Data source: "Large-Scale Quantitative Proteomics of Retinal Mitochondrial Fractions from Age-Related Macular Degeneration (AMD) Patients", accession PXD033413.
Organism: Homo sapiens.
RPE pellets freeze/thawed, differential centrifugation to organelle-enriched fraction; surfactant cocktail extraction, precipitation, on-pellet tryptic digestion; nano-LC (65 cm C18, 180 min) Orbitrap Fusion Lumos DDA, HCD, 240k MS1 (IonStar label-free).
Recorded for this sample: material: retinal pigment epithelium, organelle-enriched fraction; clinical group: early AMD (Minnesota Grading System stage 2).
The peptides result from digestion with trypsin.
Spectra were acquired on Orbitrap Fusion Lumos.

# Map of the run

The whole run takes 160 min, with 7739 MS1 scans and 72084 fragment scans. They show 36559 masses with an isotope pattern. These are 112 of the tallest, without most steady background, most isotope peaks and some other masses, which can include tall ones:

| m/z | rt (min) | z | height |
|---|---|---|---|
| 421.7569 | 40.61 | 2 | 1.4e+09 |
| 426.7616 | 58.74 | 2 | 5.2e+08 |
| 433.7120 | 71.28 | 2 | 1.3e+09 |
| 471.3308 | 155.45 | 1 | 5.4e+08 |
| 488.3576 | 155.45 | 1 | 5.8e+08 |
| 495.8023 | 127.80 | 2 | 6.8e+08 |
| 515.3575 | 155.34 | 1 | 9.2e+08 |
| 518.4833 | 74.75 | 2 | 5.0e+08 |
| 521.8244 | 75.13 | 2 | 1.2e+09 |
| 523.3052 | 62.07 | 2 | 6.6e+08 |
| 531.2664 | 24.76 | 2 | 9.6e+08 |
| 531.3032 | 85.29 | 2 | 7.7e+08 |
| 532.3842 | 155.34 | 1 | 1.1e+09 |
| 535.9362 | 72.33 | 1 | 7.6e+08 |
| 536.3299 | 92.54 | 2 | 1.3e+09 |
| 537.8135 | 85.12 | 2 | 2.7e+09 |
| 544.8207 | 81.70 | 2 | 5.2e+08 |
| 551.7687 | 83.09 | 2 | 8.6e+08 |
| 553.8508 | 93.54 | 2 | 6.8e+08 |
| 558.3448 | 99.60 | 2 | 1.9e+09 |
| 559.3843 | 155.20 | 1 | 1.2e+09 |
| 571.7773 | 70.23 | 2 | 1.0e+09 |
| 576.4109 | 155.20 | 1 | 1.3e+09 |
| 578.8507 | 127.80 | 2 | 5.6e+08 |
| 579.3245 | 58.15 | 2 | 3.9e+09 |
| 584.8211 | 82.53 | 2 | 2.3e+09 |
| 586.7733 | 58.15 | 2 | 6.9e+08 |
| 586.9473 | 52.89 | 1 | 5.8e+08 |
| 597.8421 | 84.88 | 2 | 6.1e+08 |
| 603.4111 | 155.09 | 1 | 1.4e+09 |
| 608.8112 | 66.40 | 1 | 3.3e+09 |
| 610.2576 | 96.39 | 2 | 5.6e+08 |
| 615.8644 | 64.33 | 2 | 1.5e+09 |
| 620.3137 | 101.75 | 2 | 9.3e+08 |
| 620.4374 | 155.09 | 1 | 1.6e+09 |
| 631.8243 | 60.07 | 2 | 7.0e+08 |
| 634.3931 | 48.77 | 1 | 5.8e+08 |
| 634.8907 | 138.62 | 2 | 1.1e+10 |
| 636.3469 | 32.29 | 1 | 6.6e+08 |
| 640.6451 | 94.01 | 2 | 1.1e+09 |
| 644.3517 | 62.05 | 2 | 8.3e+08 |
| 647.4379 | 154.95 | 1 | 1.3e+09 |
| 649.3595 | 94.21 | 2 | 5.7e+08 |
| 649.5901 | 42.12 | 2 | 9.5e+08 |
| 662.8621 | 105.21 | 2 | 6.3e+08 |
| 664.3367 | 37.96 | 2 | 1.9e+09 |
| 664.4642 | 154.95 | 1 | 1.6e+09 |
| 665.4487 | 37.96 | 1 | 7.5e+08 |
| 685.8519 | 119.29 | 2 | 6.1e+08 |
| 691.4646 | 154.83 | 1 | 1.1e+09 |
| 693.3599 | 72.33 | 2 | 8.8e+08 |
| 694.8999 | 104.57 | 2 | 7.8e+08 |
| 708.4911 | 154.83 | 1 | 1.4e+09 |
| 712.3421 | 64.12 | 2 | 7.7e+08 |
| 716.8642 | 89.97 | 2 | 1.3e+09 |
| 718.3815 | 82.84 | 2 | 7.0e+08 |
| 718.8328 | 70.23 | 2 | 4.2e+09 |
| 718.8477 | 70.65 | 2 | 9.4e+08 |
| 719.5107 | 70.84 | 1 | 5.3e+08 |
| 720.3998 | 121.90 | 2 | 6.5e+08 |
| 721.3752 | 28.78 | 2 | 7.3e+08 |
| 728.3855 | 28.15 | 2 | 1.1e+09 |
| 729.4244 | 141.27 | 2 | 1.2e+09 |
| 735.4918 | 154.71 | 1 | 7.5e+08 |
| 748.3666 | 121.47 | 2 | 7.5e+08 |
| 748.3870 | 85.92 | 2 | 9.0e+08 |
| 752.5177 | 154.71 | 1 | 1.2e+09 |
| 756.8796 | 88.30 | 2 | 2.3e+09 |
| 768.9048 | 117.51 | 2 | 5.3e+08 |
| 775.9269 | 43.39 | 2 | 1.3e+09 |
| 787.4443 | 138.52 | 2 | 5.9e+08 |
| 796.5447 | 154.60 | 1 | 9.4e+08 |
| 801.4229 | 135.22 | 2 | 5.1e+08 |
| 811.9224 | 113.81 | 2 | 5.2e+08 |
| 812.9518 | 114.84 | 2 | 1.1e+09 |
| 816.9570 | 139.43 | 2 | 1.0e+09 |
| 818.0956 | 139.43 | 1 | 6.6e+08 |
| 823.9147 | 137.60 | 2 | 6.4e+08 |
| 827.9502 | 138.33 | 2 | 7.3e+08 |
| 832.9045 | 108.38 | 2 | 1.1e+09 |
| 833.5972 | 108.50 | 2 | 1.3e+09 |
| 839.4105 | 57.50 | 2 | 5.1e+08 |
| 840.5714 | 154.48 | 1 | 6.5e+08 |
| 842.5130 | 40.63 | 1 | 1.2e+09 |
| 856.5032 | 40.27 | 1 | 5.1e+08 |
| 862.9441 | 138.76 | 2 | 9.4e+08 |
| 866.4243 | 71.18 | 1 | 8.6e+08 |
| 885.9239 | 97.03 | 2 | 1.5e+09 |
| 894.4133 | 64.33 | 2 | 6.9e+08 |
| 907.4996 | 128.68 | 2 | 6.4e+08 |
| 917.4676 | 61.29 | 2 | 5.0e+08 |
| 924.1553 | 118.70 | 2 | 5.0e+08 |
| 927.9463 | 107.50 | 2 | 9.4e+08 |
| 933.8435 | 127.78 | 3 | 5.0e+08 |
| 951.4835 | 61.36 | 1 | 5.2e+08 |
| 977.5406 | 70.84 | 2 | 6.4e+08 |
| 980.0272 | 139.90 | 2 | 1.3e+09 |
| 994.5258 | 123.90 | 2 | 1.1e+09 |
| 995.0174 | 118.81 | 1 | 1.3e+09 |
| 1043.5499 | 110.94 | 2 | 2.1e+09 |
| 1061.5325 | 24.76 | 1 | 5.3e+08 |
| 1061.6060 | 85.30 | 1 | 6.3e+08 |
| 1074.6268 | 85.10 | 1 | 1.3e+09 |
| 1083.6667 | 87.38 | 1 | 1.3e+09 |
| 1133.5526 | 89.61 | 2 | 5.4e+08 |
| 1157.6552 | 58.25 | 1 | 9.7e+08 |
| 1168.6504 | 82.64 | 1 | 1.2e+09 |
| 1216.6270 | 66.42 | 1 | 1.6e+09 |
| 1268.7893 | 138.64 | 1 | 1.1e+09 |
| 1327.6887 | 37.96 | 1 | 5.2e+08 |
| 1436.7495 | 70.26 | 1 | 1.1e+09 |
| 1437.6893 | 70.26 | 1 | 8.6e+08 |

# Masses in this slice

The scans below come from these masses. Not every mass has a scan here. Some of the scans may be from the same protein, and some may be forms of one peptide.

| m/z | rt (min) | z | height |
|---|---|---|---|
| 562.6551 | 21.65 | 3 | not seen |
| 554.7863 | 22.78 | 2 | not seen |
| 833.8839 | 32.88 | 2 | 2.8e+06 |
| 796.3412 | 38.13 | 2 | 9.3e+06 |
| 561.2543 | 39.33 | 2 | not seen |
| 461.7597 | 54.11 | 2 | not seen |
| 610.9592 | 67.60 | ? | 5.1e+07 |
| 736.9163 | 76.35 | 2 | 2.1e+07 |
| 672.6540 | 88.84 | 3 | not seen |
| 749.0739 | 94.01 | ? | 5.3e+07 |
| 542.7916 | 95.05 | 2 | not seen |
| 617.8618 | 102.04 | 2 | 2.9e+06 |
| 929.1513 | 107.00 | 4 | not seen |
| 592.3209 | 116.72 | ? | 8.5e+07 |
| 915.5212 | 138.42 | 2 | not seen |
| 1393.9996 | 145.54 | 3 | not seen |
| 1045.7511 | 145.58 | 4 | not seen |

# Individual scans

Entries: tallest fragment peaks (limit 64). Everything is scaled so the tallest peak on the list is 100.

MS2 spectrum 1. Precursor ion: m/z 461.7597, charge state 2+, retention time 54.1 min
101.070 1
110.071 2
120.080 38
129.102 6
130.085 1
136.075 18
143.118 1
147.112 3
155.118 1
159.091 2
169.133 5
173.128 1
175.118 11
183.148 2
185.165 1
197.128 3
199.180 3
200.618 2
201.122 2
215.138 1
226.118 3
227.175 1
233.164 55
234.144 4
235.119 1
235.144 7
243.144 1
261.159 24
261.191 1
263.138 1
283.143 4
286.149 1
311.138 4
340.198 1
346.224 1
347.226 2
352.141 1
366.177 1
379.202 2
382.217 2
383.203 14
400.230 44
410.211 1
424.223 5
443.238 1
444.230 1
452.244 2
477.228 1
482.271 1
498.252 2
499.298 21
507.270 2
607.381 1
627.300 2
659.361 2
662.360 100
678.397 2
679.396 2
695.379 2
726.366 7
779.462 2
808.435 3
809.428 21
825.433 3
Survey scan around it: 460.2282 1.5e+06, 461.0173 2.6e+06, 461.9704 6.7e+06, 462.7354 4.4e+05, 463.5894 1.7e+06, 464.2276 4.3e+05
Top candidate: LFYVPQR
Estimated confidence: 75%
Other candidates: FLYHKSK (15%)
What each peak is (first sequence): [(175.118, "y1"), (400.230, "y3"), (499.298, "y4"), (662.360, "y5"), (809.428, "y6"), (261.159, "b2"), (424.223, "b3"), (286.149, "y2-NH3"), (382.217, "y3-H2O"), (383.203, "y3-NH3"), (482.271, "y4-NH3"), (233.164, "a2"), (169.133, "int. VP-CO"), (197.128, "int. VP"), (226.118, "int. PQ"), (235.144, "int. YV-CO"), (263.138, "int. YV"), (283.143, "int. FY-CO"), (311.138, "int. FY"), (101.070, "immonium Q"), (120.080, "immonium F"), (136.075, "immonium Y")]

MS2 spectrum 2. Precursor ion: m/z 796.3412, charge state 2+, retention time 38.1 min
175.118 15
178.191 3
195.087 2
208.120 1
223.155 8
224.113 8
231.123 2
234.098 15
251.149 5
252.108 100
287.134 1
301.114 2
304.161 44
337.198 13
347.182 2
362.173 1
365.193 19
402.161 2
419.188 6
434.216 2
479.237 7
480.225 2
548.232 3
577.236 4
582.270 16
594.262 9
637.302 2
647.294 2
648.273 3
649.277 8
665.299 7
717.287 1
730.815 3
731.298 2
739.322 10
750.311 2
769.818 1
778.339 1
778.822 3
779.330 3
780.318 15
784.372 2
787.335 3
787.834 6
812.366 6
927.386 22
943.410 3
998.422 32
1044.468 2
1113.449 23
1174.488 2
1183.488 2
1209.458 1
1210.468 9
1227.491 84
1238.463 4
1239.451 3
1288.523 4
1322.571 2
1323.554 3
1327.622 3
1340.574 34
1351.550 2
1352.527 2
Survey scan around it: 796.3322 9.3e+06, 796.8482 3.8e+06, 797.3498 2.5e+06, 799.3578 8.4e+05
Top candidate: GGHINDAFMTEDER
Estimated confidence: 99%
Other candidates: none found
What each peak is: [(175.118, "y1"), (304.161, "y2"), (419.188, "y3"), (548.232, "y4"), (649.277, "y5"), (780.318, "y6"), (927.386, "y7"), (998.422, "y8"), (1113.449, "y9"), (1227.491, "y10"), (1340.574, "y11"), (739.322, "y12(2+)"), (252.108, "b3"), (365.193, "b4"), (479.237, "b5"), (594.262, "b6"), (665.299, "b7"), (812.366, "b8"), (943.410, "b9"), (1288.523, "b12"), (287.134, "y2-NH3"), (402.161, "y3-NH3"), (1210.468, "y10-NH3"), (1322.571, "y11-H2O"), (1323.554, "y11-NH3"), (730.815, "y12-NH3(2+)"), (234.098, "b3-H2O"), (347.182, "b4-H2O"), (577.236, "b6-NH3"), (647.294, "b7-H2O"), (648.273, "b7-NH3"), (224.113, "a3"), (337.198, "a4"), (637.302, "a7"), (784.372, "a8"), (787.335, "precursor-H2O(2+)"), (787.834, "precursor-NH3(2+)"), (195.087, "int. GH"), (223.155, "int. HI-CO"), (251.149, "int. HI"), (301.114, "int. NDA")]

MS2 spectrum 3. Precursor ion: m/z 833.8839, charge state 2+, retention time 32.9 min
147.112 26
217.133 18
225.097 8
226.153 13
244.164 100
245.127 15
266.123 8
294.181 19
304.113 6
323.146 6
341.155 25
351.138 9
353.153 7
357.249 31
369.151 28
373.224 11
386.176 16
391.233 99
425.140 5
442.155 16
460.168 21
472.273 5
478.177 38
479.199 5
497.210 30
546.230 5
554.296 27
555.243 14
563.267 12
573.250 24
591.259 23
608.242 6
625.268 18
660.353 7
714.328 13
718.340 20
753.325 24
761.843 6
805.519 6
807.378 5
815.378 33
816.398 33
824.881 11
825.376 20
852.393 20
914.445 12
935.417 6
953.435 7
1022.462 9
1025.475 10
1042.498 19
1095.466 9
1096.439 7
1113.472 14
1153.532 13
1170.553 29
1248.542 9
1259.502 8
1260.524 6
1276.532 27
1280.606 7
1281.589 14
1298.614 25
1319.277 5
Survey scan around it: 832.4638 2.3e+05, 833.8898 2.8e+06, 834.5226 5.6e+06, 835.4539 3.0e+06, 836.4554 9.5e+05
Top candidate: GSSHQQQVTC[Carbamidomethyl]YPFK
Estimated confidence: 99%
Other candidates: none found
What each peak is: [(147.112, "y1"), (294.181, "y2"), (391.233, "y3"), (554.296, "y4"), (714.328, "y5"), (815.378, "y6"), (914.445, "y7"), (1042.498, "y8"), (1170.553, "y9"), (1298.614, "y10"), (718.340, "y11(2+)"), (369.151, "b4"), (497.210, "b5"), (625.268, "b6"), (753.325, "b7"), (852.393, "b8"), (953.435, "b9"), (1113.472, "b10"), (1276.532, "b11"), (373.224, "y3-H2O"), (1025.475, "y8-NH3"), (1153.532, "y9-NH3"), (1280.606, "y10-H2O"), (1281.589, "y10-NH3"), (351.138, "b4-H2O"), (479.199, "b5-H2O"), (608.242, "b6-NH3"), (1095.466, "b10-H2O"), (1096.439, "b10-NH3"), (1259.502, "b11-NH3"), (341.155, "a4"), (1248.542, "a11"), (824.881, "precursor-H2O(2+)"), (825.376, "precursor-NH3(2+)"), (217.133, "int. PF-CO"), (225.097, "int. SH"), (245.127, "int. PF"), (266.123, "int. HQ"), (353.153, "int. SHQ")]

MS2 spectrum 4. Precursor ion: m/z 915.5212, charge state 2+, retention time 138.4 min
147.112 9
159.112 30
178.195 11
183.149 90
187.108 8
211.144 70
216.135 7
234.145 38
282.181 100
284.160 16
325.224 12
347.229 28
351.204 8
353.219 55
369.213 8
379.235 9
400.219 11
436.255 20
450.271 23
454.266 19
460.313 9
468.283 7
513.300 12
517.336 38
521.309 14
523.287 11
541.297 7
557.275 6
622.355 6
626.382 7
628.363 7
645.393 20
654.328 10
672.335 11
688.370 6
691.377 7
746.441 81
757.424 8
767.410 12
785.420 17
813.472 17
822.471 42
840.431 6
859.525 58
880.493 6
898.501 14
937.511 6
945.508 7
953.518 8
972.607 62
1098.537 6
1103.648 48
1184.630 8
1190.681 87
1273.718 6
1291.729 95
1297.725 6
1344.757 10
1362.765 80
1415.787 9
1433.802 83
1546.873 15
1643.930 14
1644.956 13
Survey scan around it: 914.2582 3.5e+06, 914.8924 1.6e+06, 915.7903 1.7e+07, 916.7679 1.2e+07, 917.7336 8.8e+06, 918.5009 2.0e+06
Top candidate: SVPLAATSMLITQGLISK
Estimated confidence: 99%
Other candidates: none found
What each peak is: [(147.112, "y1"), (234.145, "y2"), (347.229, "y3"), (460.313, "y4"), (517.336, "y5"), (645.393, "y6"), (746.441, "y7"), (859.525, "y8"), (972.607, "y9"), (1103.648, "y10"), (1190.681, "y11"), (1291.729, "y12"), (1362.765, "y13"), (1433.802, "y14"), (1546.873, "y15"), (1643.930, "y16"), (822.471, "y16(2+)"), (187.108, "b2"), (284.160, "b3"), (468.283, "b5"), (216.135, "y2-H2O"), (628.363, "y6-NH3"), (1273.718, "y12-H2O"), (1344.757, "y13-H2O"), (1415.787, "y14-H2O"), (813.472, "y16-H2O(2+)"), (379.235, "b4-H2O"), (450.271, "b5-H2O"), (521.309, "b6-H2O"), (622.355, "b7-H2O"), (840.431, "b9-H2O"), (953.518, "b10-H2O"), (159.112, "a2"), (183.149, "int. PL-CO"), (211.144, "int. PL"), (282.181, "int. PLA"), (353.219, "int. PLAA"), (400.219, "int. ITQG"), (454.266, "int. PLAAT"), (541.297, "int. PLAATS")]

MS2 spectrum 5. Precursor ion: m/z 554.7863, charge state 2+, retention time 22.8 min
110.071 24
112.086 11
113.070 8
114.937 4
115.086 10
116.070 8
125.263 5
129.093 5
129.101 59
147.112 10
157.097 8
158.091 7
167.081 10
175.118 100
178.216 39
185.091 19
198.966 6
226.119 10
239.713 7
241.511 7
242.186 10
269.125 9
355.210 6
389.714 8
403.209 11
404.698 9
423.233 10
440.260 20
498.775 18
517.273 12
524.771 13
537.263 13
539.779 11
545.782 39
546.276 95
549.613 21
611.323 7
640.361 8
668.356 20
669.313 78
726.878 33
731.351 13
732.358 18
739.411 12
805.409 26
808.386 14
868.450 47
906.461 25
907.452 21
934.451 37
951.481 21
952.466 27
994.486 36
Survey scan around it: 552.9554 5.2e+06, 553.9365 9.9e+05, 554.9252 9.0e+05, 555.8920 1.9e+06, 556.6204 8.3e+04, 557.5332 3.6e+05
Top candidate: PSVRPMHER
Estimated confidence: 98%
Other candidates: none found
What each peak is: [(175.118, "y1"), (669.313, "y5"), (185.091, "b2"), (440.260, "b4"), (668.356, "b6"), (805.409, "b7"), (403.209, "b7(2+)"), (934.451, "b8"), (158.091, "y1-NH3"), (808.386, "y6-NH3"), (404.698, "y6-NH3(2+)"), (906.461, "y7-H2O"), (907.452, "y7-NH3"), (994.486, "y8-NH3"), (167.081, "b2-H2O"), (423.233, "b4-NH3"), (157.097, "a2"), (640.361, "a6"), (545.782, "precursor-H2O(2+)"), (546.276, "precursor-NH3(2+)"), (110.071, "immonium H"), (112.086, "immonium R-NH3")]

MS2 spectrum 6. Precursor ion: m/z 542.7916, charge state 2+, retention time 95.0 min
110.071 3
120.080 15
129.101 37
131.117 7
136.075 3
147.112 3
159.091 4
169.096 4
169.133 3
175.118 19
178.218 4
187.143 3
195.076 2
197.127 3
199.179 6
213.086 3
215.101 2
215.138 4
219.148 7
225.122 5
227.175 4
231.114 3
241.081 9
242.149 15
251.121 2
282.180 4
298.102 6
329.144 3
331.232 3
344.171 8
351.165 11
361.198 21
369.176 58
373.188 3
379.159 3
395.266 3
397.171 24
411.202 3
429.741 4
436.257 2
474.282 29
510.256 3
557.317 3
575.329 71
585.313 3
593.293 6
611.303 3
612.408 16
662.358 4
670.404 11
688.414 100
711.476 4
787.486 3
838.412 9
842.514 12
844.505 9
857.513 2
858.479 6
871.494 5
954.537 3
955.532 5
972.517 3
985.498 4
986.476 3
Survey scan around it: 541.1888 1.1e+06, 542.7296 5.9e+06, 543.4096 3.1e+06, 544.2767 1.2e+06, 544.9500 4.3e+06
Top candidate: EE[Dehydrated]GVLTLWR
Estimated confidence: 60%
Other candidates: E[Dehydrated]EGVLTLWR (30%)
What each peak is (first sequence): [(175.118, "y1"), (361.198, "y2"), (474.282, "y3"), (575.329, "y4"), (688.414, "y5"), (787.486, "y6"), (844.505, "y7"), (955.532, "y8"), (241.081, "b2"), (298.102, "b3"), (397.171, "b4"), (510.256, "b5"), (611.303, "b6"), (344.171, "y2-NH3"), (557.317, "y4-H2O"), (670.404, "y5-H2O"), (379.159, "b4-H2O"), (593.293, "b6-H2O"), (213.086, "a2"), (369.176, "a4"), (187.143, "int. LT-CO"), (197.127, "int. LT-H2O"), (215.138, "int. LT"), (159.091, "immonium W")]

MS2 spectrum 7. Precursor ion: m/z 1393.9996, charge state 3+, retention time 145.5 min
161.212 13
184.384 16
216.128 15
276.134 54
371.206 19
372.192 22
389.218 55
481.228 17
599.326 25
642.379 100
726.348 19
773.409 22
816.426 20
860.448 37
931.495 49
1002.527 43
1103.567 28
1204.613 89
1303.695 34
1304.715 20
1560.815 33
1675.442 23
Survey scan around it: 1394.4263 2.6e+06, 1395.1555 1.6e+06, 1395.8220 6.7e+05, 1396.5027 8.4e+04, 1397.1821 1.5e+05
Top candidate: QFLLDSGYFSDNILC[Carbamidomethyl]HFC[Carbamidomethyl]ASMISGLVTTAASMPVDIAK
Estimated confidence: 90%
Other candidates: none found
What each peak is: [(642.379, "y6"), (773.409, "y7"), (860.448, "y8"), (931.495, "y9"), (1002.527, "y10"), (1103.567, "y11"), (1204.613, "y12"), (1303.695, "y13"), (1560.815, "y16"), (276.134, "b2"), (389.218, "b3"), (371.206, "b3-H2O"), (372.192, "b3-NH3"), (599.326, "b5-H2O")]

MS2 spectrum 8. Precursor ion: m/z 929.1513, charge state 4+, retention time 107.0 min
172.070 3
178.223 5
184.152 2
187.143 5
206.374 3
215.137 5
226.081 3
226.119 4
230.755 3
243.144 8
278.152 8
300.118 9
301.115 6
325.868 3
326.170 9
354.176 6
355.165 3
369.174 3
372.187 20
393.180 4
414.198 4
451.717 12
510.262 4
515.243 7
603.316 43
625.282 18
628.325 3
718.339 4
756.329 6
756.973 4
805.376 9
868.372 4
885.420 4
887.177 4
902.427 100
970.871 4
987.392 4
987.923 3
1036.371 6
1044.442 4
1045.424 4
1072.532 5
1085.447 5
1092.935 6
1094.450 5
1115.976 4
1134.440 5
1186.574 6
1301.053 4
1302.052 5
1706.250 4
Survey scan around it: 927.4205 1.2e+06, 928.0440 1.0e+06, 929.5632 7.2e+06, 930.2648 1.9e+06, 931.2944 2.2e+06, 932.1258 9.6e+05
Top candidate: NKEPS[Phospho]EVDDAEDKC[Carbamidomethyl]ENMITIENGIPSDPLDMK
Estimated confidence: 75%
Other candidates: none found
What each peak is: [(278.152, "y2"), (393.180, "y3"), (603.316, "y5"), (718.339, "y6"), (805.376, "y7"), (902.427, "y8"), (451.717, "y8(2+)"), (1072.532, "y10"), (1186.574, "y11"), (243.144, "b2"), (372.187, "b3"), (970.871, "b16(2+)"), (226.119, "b2-NH3"), (354.176, "b3-H2O"), (987.392, "b17-H3PO4(2+)"), (1094.450, "b19-H3PO4(2+)"), (1134.440, "b19-H2O(2+)"), (1301.053, "b23-H3PO4(2+)"), (172.070, "int. NG"), (187.143, "int. IT-CO"), (215.137, "int. IT"), (300.118, "int. PSD"), (301.115, "int. ENG"), (326.170, "int. DPL"), (414.198, "int. IENG"), (625.282, "int. PSDPLD")]

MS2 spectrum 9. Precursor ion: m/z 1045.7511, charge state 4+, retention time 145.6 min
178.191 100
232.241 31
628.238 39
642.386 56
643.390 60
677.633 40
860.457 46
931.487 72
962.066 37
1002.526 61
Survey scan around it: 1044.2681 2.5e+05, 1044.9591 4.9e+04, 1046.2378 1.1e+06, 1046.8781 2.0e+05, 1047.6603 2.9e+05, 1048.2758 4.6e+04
Same neutral mass as scan 7, in a different charge state and at about the same time. Recurring here: that scan's y6, y8, y9 and y10.
Top candidate: QFLLDSGYFSDNILC[Carbamidomethyl]HFC[Carbamidomethyl]ASMISGLVTTAASMPVDIAK
Estimated confidence: 60%
Other candidates: none found
What each peak is: [(642.386, "y6"), (860.457, "y8"), (931.487, "y9"), (1002.526, "y10")]

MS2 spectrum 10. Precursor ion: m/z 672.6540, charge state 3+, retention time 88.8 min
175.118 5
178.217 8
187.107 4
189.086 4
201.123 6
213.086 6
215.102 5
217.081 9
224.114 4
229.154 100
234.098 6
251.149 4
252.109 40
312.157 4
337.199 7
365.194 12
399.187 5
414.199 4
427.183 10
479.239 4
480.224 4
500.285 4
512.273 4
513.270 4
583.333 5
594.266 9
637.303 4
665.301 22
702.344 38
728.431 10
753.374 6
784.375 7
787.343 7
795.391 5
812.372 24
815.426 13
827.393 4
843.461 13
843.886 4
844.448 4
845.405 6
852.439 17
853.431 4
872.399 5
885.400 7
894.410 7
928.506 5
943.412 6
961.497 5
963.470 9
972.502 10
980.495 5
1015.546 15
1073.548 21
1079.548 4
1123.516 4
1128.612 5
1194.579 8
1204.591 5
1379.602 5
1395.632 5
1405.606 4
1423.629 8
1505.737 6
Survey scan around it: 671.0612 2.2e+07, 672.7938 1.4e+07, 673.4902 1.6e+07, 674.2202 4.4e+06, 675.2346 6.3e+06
Against scan 2, this peptide measures about 424.27 Da heavier. Recurring here: that scan's b3, b4, b5, b6, b7, b8 and b9. Shifted by that mass: scan 2's y2 to 728.431 (y6 here), y3 to 843.461 (y7 here), y4 to 972.502 (y8 here), y5 to 1073.548 (y9 here), y6 to 1204.591 (y10 here).
Top candidate: GGHINDAFMTEDERLTPL
Estimated confidence: 99%
Other candidates: none found
What each peak is: [(229.154, "y2"), (728.431, "y6"), (843.461, "y7"), (972.502, "y8"), (1073.548, "y9"), (1204.591, "y10"), (252.109, "b3"), (365.194, "b4"), (479.239, "b5"), (594.266, "b6"), (665.301, "b7"), (812.372, "b8"), (943.412, "b9"), (787.343, "b14(2+)"), (843.886, "b15(2+)"), (894.410, "b16(2+)"), (234.098, "b3-H2O"), (885.400, "b16-H2O(2+)"), (224.114, "a3"), (337.199, "a4"), (637.303, "a7"), (784.375, "a8"), (251.149, "int. HI"), (414.199, "int. INDA"), (480.224, "int. HIND"), (500.285, "int. ERLT")]
Likely interfering peptide: VDINAPDVDVQGPDWHLK (3+, m/z 673.34): b2 215.102, b5 513.270, y4 583.333, y7 852.439, y8 980.495, y13 1505.737

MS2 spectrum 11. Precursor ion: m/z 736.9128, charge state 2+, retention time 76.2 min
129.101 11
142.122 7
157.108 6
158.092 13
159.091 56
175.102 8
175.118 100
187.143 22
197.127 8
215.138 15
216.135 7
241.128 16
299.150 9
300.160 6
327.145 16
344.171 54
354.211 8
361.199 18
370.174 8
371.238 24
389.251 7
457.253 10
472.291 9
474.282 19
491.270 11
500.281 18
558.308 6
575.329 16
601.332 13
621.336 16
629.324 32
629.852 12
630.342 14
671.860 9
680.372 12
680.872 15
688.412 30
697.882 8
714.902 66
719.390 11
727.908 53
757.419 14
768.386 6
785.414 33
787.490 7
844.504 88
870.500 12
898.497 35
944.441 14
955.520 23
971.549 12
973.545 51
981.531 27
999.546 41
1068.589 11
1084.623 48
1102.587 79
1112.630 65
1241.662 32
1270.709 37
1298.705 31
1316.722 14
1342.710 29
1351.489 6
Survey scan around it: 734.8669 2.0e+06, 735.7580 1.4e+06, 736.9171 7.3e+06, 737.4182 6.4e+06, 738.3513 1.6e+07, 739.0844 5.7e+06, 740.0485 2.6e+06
Top candidate: ITREEGVLTLWR
Estimated confidence: 99%
Other candidates: none found
What each peak is: [(175.118, "y1"), (361.199, "y2"), (474.282, "y3"), (575.329, "y4"), (688.412, "y5"), (844.504, "y7"), (973.545, "y8"), (1102.587, "y9"), (629.852, "y10(2+)"), (680.372, "y11(2+)"), (215.138, "b2"), (371.238, "b3"), (500.281, "b4"), (629.324, "b5"), (785.414, "b7"), (898.497, "b8"), (999.546, "b9"), (1112.630, "b10"), (1298.705, "b11"), (157.108, "y1-H2O"), (158.092, "y1-NH3"), (344.171, "y2-NH3"), (457.253, "y3-NH3"), (558.308, "y4-NH3"), (1241.662, "y10-NH3"), (621.336, "y10-NH3(2+)"), (1342.710, "y11-NH3"), (671.860, "y11-NH3(2+)"), (197.127, "b2-H2O"), (354.211, "b3-NH3"), (768.386, "b7-NH3"), (981.531, "b9-H2O"), (491.270, "b9-H2O(2+)"), (187.143, "a2"), (601.332, "a5"), (757.419, "a7"), (870.500, "a8"), (971.549, "a9"), (1270.709, "a11"), (727.908, "precursor-H2O(2+)"), (159.091, "immonium W"), (680.872, "y11(2+) 13C")]

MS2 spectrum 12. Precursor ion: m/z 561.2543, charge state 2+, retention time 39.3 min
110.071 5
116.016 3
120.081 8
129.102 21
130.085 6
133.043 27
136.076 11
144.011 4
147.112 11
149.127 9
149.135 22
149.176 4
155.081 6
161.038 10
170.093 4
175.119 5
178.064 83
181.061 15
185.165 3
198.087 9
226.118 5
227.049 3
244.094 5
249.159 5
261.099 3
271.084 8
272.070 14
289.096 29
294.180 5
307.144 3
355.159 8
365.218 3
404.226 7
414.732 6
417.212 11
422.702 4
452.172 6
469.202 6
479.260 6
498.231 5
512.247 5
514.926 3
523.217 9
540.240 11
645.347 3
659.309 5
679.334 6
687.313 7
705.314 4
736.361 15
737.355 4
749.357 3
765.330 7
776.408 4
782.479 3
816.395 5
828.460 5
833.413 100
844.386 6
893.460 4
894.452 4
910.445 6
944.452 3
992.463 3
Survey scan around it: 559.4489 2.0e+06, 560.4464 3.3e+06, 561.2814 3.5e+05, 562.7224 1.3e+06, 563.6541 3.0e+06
Top candidate: C[Carbamidomethyl]QPGAENAFK
Estimated confidence: 99%
Other candidates: none found
What each peak is: [(147.112, "y1"), (294.180, "y2"), (365.218, "y3"), (479.260, "y4"), (679.334, "y6"), (736.361, "y7"), (833.413, "y8"), (417.212, "y8(2+)"), (289.096, "b2"), (129.102, "y1-H2O"), (130.085, "y1-NH3"), (816.395, "y8-NH3"), (944.452, "y9-NH3"), (271.084, "b2-H2O"), (272.070, "b2-NH3"), (133.043, "a1"), (261.099, "a2"), (155.081, "int. PG"), (226.118, "int. QP"), (244.094, "int. EN"), (355.159, "int. PGAE"), (469.202, "int. PGAEN"), (540.240, "int. PGAENA"), (120.081, "immonium F")]

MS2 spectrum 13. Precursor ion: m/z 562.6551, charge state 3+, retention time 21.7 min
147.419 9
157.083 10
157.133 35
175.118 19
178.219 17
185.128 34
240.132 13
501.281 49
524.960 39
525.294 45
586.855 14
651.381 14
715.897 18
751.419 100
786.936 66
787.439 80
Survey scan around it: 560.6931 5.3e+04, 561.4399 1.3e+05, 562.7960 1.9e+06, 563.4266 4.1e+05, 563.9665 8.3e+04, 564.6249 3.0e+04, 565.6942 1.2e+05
Top candidate: LAAKLSATLEQAAATAR
Estimated confidence: 85%
Other candidates: none found
What each peak is: [(175.118, "y1"), (715.897, "y14(2+)"), (751.419, "y15(2+)"), (501.281, "y15(3+)"), (786.936, "y16(2+)"), (524.960, "y16(3+)"), (185.128, "b2"), (157.133, "a2"), (525.294, "y16(3+) 13C"), (787.439, "y16(2+) 13C")]

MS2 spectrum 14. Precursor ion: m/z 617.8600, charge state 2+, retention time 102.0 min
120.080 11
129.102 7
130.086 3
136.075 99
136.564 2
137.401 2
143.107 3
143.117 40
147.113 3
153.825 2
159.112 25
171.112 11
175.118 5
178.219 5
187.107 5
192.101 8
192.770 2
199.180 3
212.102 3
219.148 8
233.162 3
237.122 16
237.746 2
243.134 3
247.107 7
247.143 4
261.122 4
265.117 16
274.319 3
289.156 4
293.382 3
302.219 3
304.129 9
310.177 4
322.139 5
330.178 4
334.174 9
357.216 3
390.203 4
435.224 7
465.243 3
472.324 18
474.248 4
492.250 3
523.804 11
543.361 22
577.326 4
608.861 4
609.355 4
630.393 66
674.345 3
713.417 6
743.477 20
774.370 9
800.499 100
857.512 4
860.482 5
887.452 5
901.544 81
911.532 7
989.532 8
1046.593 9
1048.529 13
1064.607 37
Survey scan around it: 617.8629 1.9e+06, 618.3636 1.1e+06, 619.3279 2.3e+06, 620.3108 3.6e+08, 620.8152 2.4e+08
Top candidate: GIYTGLSAGLLR[Methyl]
Estimated confidence: 30%
Other candidates: none found
What each peak is: [(302.219, "y2"), (472.324, "y4"), (543.361, "y5"), (630.393, "y6"), (743.477, "y7"), (800.499, "y8"), (901.544, "y9"), (1064.607, "y10"), (171.112, "b2"), (334.174, "b3"), (435.224, "b4"), (492.250, "b5"), (1046.593, "b11"), (523.804, "y10-H2O(2+)"), (674.345, "b7-H2O"), (143.117, "a2"), (608.861, "precursor-H2O(2+)"), (237.122, "int. YT-CO"), (247.107, "int. YT-H2O"), (265.117, "int. YT"), (304.129, "int. YTG-H2O"), (322.139, "int. YTG"), (136.075, "immonium Y")]

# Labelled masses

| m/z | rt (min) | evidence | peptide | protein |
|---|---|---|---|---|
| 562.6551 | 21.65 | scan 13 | LAAKLSATLEQAAATAR | EPPK1 |
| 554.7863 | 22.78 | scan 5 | PSVRPMHER | OCIAD1 |
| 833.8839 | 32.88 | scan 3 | GSSHQQQVTC[Carbamidomethyl]YPFK | POMT1 |
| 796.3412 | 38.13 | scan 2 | GGHINDAFMTEDER | CLTRN |
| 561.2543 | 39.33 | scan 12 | C[Carbamidomethyl]QPGAENAFK | CLTRN |
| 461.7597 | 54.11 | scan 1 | LFYVPQR (uncertain) | - |
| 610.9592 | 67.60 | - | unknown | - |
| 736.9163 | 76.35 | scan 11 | ITREEGVLTLWR | SLC25A11 |
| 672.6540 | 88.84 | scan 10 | GGHINDAFMTEDERLTPL | CLTRN |
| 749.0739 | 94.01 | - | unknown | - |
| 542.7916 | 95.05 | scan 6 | EE[Dehydrated]GVLTLWR (site uncertain) | SLC25A11 |
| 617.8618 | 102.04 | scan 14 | GIYTGLSAGLLR[Methyl] (only a guess) | SLC25A11, if the peptide is right |
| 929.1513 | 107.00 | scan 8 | NKEPS[Phospho]EVDDAEDKC[Carbamidomethyl]ENMITIENGIPSDPLDMK (uncertain) | CLTRN, if the peptide is right |
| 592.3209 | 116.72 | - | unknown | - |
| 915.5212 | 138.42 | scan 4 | SVPLAATSMLITQGLISK | OCIAD1 |
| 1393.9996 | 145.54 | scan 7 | QFLLDSGYFSDNILC[Carbamidomethyl]HFC[Carbamidomethyl]ASMISGLVTTAASMPVDIAK | SLC25A11 |
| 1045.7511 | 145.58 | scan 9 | QFLLDSGYFSDNILC[Carbamidomethyl]HFC[Carbamidomethyl]ASMISGLVTTAASMPVDIAK (uncertain) | SLC25A11, if the peptide is right |

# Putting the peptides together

- Scans 2, 10 and 12: 3 peptides of Collectrin (CLTRN, Q9HBJ8). These scans cover residues 17-26 and 205-222 of its 222 residues. Scan 8 may belong here too.
- Scans 4 and 5: 2 peptides of OCIA domain-containing protein 1 (OCIAD1, Q9NX40). These scans cover residues 47-64 and 220-228 of its 245 residues.
- Scans 6, 7 and 11: 3 peptides of Mitochondrial 2-oxoglutarate/malate carrier protein (SLC25A11, Q02978). These scans cover residues 171-182 and 207-244 of its 314 residues. Scans 9 and 14 may belong here too.